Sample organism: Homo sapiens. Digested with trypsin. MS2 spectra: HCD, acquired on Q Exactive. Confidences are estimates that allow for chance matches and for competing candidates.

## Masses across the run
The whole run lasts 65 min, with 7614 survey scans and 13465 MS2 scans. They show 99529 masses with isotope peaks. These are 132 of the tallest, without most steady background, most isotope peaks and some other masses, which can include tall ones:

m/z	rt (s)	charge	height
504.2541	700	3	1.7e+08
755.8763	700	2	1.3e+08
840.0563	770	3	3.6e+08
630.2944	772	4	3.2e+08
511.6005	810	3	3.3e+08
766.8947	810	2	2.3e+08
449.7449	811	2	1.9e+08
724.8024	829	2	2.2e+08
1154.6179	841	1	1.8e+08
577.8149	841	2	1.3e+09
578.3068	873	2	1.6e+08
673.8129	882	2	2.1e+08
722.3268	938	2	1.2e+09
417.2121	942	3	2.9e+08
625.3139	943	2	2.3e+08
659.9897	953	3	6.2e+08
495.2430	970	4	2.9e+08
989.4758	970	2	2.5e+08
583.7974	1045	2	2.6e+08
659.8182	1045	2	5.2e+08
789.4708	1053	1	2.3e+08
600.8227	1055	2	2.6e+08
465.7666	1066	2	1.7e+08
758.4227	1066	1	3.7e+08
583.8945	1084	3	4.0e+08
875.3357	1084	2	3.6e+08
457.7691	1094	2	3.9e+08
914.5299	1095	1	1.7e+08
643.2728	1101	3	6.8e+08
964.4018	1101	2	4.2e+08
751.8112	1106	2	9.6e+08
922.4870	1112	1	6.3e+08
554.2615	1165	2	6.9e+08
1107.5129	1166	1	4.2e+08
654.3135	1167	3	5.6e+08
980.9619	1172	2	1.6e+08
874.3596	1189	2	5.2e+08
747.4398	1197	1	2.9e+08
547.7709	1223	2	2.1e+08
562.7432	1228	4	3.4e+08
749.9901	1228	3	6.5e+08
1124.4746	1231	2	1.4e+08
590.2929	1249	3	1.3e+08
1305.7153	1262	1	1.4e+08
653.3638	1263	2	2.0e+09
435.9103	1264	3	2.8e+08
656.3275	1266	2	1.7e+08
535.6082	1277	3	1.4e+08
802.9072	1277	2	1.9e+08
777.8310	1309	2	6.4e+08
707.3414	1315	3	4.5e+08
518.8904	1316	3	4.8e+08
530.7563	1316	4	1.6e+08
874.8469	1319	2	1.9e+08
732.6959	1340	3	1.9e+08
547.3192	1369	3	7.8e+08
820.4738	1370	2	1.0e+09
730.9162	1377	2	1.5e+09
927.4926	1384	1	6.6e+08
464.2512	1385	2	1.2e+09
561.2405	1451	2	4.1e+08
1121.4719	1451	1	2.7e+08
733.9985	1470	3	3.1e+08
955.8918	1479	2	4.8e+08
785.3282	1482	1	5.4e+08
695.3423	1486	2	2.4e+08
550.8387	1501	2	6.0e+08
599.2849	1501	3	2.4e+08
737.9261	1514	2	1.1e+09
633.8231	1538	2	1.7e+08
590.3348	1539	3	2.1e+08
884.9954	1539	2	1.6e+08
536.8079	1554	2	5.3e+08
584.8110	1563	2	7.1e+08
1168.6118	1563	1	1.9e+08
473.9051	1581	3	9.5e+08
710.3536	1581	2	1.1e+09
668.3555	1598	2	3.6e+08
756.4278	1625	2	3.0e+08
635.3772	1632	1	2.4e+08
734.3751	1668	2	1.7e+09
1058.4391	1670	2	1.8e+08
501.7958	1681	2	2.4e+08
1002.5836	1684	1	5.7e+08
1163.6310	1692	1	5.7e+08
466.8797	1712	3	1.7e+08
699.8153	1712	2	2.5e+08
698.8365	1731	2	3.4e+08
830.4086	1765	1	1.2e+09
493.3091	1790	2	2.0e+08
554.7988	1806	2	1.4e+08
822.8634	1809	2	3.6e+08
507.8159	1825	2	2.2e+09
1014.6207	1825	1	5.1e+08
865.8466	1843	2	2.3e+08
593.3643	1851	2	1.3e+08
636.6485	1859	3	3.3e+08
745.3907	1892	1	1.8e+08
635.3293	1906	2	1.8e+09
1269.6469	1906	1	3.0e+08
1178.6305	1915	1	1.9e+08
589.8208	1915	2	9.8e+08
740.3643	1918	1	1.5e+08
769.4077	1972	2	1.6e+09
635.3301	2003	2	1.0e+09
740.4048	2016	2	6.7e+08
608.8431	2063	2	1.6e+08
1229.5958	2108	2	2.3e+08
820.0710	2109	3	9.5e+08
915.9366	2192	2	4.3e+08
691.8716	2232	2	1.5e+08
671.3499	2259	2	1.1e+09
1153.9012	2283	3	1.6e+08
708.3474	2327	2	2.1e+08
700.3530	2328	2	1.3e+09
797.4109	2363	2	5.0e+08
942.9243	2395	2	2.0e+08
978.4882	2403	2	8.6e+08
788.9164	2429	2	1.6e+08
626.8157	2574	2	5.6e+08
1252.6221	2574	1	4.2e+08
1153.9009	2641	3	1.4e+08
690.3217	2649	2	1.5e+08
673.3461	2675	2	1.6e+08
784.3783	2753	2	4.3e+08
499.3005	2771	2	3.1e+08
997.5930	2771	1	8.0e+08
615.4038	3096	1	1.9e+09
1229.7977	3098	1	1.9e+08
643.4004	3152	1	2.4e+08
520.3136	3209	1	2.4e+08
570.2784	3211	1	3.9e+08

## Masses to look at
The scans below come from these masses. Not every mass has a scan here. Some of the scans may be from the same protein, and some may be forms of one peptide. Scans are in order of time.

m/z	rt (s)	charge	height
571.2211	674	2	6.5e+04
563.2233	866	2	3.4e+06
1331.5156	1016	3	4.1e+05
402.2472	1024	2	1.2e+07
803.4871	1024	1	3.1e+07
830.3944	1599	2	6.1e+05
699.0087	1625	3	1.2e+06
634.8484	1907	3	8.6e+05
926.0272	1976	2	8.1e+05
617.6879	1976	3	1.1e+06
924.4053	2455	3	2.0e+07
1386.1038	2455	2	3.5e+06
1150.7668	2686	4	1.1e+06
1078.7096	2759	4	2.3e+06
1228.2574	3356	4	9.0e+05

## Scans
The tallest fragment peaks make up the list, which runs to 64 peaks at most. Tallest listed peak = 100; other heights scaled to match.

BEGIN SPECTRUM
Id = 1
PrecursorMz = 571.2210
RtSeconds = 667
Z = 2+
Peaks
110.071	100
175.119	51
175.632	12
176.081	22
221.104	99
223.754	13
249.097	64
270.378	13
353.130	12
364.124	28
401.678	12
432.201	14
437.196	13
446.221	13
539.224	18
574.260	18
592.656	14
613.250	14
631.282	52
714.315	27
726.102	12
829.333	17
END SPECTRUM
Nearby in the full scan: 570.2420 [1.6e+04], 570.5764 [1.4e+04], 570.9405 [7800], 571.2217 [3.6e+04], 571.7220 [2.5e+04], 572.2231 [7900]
Peak identities: 175.119: y(1), 437.196: y(3), 574.260: y(4), 631.282: y(5), 249.097: b(2), 364.124: b(3), 353.130: b(6)^2, 714.315: y(6)-CH4SO, 221.104: a(2), 539.224: parent-CH4SO^2, 110.071: H immonium
Candidate peptides: {"[-17.0265]-QHDM[+15.9949]GHMMR": "secure, 99%"}
From: Fibronectin (FN1, P02751)

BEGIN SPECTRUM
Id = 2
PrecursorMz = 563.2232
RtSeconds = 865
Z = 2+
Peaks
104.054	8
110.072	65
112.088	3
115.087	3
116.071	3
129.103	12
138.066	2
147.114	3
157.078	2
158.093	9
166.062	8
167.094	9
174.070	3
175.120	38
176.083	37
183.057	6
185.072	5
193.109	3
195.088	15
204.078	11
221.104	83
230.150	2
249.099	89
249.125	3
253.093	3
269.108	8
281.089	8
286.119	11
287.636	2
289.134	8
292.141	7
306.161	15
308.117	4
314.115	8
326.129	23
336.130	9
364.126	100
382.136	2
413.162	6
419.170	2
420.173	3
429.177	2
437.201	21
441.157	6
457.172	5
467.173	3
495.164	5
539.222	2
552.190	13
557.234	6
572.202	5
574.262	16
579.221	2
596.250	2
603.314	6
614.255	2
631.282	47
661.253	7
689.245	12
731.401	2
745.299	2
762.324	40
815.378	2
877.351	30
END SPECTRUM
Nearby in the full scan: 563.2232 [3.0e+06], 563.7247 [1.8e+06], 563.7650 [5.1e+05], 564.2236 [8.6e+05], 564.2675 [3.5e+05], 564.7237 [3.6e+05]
Compared with scan 1, this peptide measures about 16.00 Da lighter. Recurring here: that scan's b(2), b(3), y(1), y(3), y(4) and y(5).
Peak identities: 175.120: y(1), 306.161: y(2), 437.201: y(3), 574.262: y(4), 287.636: y(4)^2, 631.282: y(5), 762.324: y(6), 877.351: y(7), 249.099: b(2), 364.126: b(3), 495.164: b(4), 552.190: b(5), 689.245: b(6), 158.093: y(1)-NH3, 289.134: y(2)-NH3, 420.173: y(3)-NH3, 557.234: y(4)-NH3, 614.255: y(5)-NH3, 745.299: y(6)-NH3, 221.104: a(2), 336.130: a(3), 467.173: a(4), 661.253: a(6), 167.094: GH-CO internal, 195.088: GH internal, 253.093: HD internal, 269.108: HM internal, 326.129: MGH internal, 441.157: HDMG internal, 457.172: MGHM internal, 104.054: M immonium, 110.072: H immonium, 112.088: R-NH3 immonium
Candidate peptides: {"[-17.0265]-QHDMGHMMR": "secure, 99%"}
From: Fibronectin (FN1, P02751)

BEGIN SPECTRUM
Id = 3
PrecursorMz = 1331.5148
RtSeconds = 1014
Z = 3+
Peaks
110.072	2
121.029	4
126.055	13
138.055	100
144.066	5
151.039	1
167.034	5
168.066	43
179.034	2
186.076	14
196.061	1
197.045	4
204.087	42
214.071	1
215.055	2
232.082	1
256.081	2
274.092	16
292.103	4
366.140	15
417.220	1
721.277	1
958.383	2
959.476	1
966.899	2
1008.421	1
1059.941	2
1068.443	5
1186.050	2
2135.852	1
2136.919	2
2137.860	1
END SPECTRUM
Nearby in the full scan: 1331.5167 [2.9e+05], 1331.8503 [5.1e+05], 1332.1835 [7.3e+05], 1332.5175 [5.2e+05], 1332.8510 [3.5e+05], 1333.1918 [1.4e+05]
Peak identities: no assignments
Candidate peptides: unassigned

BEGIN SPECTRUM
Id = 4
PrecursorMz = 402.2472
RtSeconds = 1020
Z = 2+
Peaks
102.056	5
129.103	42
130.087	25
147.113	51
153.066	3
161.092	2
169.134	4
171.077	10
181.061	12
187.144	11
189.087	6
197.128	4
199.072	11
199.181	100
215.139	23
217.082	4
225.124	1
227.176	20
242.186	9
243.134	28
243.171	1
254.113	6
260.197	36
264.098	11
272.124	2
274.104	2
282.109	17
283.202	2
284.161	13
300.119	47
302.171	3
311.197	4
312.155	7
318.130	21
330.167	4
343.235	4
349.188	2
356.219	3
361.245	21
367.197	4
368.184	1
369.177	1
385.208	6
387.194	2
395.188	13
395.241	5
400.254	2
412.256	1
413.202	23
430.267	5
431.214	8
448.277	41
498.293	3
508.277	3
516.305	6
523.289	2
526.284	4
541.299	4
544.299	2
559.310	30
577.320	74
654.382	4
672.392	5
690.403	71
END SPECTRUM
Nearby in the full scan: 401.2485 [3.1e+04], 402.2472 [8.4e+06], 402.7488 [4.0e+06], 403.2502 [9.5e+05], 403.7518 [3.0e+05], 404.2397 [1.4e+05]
Peak identities: 147.113: y(1), 260.197: y(2), 361.245: y(3), 448.277: y(4), 577.320: y(5), 690.403: y(6), 227.176: b(2), 356.219: b(3), 544.299: b(5), 129.103: y(1)-H2O, 130.087: y(1)-NH3, 242.186: y(2)-H2O, 243.171: y(2)-NH3, 343.235: y(3)-H2O, 430.267: y(4)-H2O, 559.310: y(5)-H2O, 672.392: y(6)-H2O, 526.284: b(5)-H2O, 199.181: a(2), 516.305: a(5), 161.092: ST-CO internal, 171.077: ST-H2O internal, 187.144: TL-CO internal, 189.087: ST internal, 197.128: TL-H2O internal, 199.072: ES-H2O internal, 215.139: TL internal, 217.082: ES internal, 225.124: LE-H2O internal, 243.134: LE internal, 284.161: STL-H2O internal, 300.119: EST-H2O internal, 302.171: STL internal, 312.155: LES-H2O internal, 318.130: EST internal, 330.167: LES internal, 431.214: LEST internal, 102.056: E immonium
Candidate peptides: {"ILESTLK": "secure, 99%"}

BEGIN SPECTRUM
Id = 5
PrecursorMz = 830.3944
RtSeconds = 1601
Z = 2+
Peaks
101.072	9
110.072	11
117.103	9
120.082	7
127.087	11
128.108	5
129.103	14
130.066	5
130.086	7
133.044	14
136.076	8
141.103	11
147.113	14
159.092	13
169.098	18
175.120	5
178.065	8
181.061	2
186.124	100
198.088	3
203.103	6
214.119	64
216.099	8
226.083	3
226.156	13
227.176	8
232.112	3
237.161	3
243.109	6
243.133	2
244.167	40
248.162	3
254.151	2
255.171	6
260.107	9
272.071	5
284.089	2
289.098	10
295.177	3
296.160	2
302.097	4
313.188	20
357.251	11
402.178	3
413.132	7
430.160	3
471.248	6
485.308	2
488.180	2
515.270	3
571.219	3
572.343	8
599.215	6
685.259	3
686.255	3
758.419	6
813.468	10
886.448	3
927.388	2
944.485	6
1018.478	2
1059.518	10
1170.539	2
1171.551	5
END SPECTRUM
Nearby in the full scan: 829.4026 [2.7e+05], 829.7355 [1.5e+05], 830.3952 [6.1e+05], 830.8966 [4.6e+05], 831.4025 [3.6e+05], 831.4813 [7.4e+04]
Peak identities: no assignments
Candidate peptides: none found

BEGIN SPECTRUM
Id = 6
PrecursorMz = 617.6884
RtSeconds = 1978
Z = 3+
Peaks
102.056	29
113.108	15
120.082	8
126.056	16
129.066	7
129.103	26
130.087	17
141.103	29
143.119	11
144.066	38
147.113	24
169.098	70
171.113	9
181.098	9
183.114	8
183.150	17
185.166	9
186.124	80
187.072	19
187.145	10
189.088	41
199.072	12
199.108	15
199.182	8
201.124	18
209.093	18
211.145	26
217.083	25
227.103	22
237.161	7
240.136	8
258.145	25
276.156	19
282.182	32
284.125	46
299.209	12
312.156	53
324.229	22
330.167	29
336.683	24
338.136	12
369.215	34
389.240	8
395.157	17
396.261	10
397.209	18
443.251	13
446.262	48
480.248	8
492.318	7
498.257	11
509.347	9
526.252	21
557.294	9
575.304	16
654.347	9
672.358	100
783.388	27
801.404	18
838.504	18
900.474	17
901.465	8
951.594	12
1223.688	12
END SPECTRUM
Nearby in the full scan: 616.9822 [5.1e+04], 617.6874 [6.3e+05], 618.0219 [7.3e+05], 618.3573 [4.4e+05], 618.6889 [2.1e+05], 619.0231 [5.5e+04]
Peak identities: 147.113: y(1), 276.156: y(2), 389.240: y(3), 446.262: y(4), 575.304: y(5), 672.358: y(6), 336.683: y(6)^2, 801.404: y(7), 900.474: y(8), 1223.688: y(11), 217.083: b(2), 330.167: b(3), 443.251: b(4), 838.504: b(7), 951.594: b(8), 129.103: y(1)-H2O, 130.087: y(1)-NH3, 258.145: y(2)-H2O, 557.294: y(5)-H2O, 654.347: y(6)-H2O, 783.388: y(7)-H2O, 199.072: b(2)-H2O, 312.156: b(3)-H2O, 189.088: a(2), 143.119: GL-CO internal, 171.113: GL internal, 183.150: PL-CO internal, 187.072: EG internal, 199.108: EP-CO internal, 209.093: EP-H2O internal, 211.145: PL internal, 227.103: EP internal, 284.125: PEG internal, 299.209: IK[+57.0215] internal, 324.229: PLL internal, 396.261: IK[+57.0215]P internal, 397.209: PEGL internal, 509.347: IIK[+57.0215]P internal, 526.252: PEGLE internal, 102.056: E immonium
Candidate peptides: {"DTIIK[+57.0215]PLLVEPEGLEK": "probable, 90%"}

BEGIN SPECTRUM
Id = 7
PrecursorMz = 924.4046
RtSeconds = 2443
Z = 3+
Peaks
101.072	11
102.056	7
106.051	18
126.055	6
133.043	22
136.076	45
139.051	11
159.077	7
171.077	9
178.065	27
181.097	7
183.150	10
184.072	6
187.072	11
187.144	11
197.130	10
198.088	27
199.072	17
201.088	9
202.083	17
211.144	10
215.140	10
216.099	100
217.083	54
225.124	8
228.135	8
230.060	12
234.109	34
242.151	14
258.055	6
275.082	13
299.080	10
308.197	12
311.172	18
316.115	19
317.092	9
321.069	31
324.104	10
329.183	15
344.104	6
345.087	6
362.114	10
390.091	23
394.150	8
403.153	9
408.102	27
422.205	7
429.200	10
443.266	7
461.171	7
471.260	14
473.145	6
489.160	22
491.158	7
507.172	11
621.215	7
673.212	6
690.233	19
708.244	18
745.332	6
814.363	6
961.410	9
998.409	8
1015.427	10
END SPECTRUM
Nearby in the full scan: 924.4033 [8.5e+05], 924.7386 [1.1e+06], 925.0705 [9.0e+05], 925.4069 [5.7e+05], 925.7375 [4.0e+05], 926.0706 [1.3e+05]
Peak identities: 106.051: y(1), 234.109: y(2), 321.069: b(2), 408.102: b(3), 507.172: b(4), 621.215: b(5), 708.244: b(6), 1015.427: b(9), 216.099: y(2)-H2O, 217.083: y(2)-NH3, 329.183: y(3)-H2O, 390.091: b(3)-H2O, 489.160: b(4)-H2O, 690.233: b(6)-H2O, 998.409: b(9)-NH3, 133.043: a(1), 159.077: DA-CO internal, 183.150: PL-CO internal, 184.072: NS-H2O internal, 187.072: DA internal, 187.144: TL-CO internal, 197.130: TL-H2O internal, 201.088: AE internal, 202.083: NS internal, 211.144: PL internal, 215.140: TL internal, 228.135: IN internal, 242.151: LQ internal, 275.082: C[+57.0215]N internal, 308.197: PPL internal, 316.115: DAE internal, 324.104: YC[+57.0215] internal, 344.104: C[+57.0215]NS-H2O internal, 362.114: C[+57.0215]NS internal, 429.200: EIDA internal, 471.260: PPLY internal, 491.158: C[+57.0215]NSE internal, 745.332: PPLYC[+57.0215]N internal, 101.072: Q immonium, 102.056: E immonium, 136.076: Y immonium
Candidate peptides: {"C[+57.0215]C[+57.0215]SVNSPPLYC[+57.0215]NSEIDAEINTLQS": "probable, 90%"}

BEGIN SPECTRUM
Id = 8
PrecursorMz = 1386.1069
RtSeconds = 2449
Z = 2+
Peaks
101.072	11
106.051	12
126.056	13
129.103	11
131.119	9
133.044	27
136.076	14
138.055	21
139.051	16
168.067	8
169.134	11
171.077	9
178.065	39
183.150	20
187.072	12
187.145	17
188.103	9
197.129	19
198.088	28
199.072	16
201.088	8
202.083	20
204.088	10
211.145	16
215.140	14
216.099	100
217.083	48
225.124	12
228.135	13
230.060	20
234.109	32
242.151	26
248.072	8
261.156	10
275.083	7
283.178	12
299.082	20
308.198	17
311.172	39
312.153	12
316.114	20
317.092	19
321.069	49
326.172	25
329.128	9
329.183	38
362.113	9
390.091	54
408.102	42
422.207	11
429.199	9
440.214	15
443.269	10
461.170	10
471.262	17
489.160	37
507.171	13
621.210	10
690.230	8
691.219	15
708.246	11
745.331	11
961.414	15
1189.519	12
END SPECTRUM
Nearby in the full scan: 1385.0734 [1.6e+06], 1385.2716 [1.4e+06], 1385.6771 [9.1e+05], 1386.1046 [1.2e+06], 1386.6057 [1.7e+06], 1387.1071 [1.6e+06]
The same neutral mass as scan 7, at another charge and at about the same time. Shared peaks include scan 7's b(2), b(3), b(4), b(5), b(6), y(1) and y(2).
Peak identities: 106.051: y(1), 234.109: y(2), 321.069: b(2), 408.102: b(3), 507.171: b(4), 621.210: b(5), 708.246: b(6), 216.099: y(2)-H2O, 217.083: y(2)-NH3, 329.183: y(3)-H2O, 390.091: b(3)-H2O, 489.160: b(4)-H2O, 690.230: b(6)-H2O, 691.219: b(6)-NH3, 133.044: a(1), 183.150: PL-CO internal, 187.072: DA internal, 187.145: TL-CO internal, 197.129: TL-H2O internal, 201.088: AE internal, 202.083: NS internal, 211.145: PL internal, 215.140: TL internal, 228.135: IN internal, 230.060: C[+57.0215]S-H2O internal, 242.151: LQ internal, 248.072: C[+57.0215]S internal, 275.083: C[+57.0215]N internal, 308.198: PPL internal, 316.114: DAE internal, 362.113: C[+57.0215]NS internal, 429.199: EIDA internal, 471.262: PPLY internal, 745.331: PPLYC[+57.0215]N internal, 101.072: Q immonium, 136.076: Y immonium
Candidate peptides: {"C[+57.0215]C[+57.0215]SVNSPPLYC[+57.0215]NSEIDAEINTLQS": "probable, 90%"}

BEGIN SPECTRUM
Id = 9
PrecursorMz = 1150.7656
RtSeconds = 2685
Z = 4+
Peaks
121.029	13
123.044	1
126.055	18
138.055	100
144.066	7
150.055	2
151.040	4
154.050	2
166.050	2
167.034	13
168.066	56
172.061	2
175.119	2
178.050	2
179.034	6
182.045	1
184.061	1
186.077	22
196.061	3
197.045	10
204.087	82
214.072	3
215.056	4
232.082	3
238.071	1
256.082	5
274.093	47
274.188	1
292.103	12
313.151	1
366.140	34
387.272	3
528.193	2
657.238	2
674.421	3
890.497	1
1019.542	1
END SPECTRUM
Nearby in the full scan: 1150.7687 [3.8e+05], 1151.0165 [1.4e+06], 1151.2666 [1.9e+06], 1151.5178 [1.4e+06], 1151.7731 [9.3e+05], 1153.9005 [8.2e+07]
Peak identities: no assignments
Candidate peptides: unassigned

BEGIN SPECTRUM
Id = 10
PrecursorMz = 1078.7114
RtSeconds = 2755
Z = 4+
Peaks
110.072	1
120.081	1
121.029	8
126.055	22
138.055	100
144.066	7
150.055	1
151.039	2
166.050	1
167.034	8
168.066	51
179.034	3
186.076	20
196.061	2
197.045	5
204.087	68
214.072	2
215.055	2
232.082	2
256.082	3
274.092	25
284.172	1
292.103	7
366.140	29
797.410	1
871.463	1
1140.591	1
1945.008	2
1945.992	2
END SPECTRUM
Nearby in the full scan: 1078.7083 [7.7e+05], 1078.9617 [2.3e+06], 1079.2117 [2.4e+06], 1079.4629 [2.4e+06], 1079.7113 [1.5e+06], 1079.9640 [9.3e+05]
Peak identities: 284.172: y(2), 797.410: y(7), 1140.591: y(10), 138.055: ox HexNAc fragment, 144.066: ox HexNAc fragment, 168.066: ox HexNAc-2H2O, 186.076: ox HexNAc-H2O, 204.087: ox HexNAc, 274.092: ox NeuAc-H2O, 292.103: ox NeuAc, 366.140: ox HexHexNAc, 871.463: Y0^2, 1945.008: Y1, 110.072: H immonium, 120.081: F immonium
Candidate peptides: {"GLGFN[+2569.9046]LTELAEAEIHK": "probable, 90%"}

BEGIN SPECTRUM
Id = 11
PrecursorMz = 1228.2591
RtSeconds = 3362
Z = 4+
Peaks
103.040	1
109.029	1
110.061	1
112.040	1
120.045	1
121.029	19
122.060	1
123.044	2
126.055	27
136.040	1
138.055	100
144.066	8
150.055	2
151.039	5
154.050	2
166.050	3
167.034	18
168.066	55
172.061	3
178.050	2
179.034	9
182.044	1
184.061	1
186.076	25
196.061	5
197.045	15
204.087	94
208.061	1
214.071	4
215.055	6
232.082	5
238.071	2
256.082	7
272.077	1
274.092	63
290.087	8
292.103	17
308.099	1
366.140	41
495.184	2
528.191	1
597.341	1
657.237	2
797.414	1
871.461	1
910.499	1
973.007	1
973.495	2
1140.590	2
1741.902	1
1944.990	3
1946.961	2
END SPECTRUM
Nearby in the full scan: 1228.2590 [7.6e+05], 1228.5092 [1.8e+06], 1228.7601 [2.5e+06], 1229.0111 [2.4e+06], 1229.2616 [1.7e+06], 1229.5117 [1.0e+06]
Peak identities: 597.341: y(5), 797.414: y(7), 910.499: y(8), 1140.590: y(10), 138.055: ox HexNAc fragment, 144.066: ox HexNAc fragment, 168.066: ox HexNAc-2H2O, 186.076: ox HexNAc-H2O, 204.087: ox HexNAc, 274.092: ox NeuAc-H2O, 290.087: ox NeuGc-H2O, 292.103: ox NeuAc, 308.099: ox NeuGc, 366.140: ox HexHexNAc, 528.191: ox Hex2HexNAc, 657.237: ox HexHexNAcNeuAc, 871.461: Y0^2, 973.007: Y1^2, 1741.902: Y0, 1944.990: Y1
Candidate peptides: {"GLGFN[+3168.0904]LTELAEAEIHK": "probable, 90%"}

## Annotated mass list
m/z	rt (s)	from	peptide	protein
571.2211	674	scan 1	[-17.0265]-QHDM[+15.9949]GHMMR	FN1
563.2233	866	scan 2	[-17.0265]-QHDMGHMMR	FN1
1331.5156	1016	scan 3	unlabelled	-
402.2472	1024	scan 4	ILESTLK	-
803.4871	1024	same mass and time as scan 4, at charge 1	ILESTLK	-
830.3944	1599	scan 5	unlabelled	-
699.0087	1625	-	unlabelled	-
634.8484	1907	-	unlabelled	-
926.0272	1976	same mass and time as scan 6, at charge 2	DTIIK[+57.0215]PLLVEPEGLEK	-
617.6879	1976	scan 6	DTIIK[+57.0215]PLLVEPEGLEK	-
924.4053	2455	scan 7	C[+57.0215]C[+57.0215]SVNSPPLYC[+57.0215]NSEIDAEINTLQS	-
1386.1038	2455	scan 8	C[+57.0215]C[+57.0215]SVNSPPLYC[+57.0215]NSEIDAEINTLQS	-
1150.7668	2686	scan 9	unlabelled	-
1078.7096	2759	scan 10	GLGFN[+2569.9046]LTELAEAEIHK	-
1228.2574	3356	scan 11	GLGFN[+3168.0904]LTELAEAEIHK	-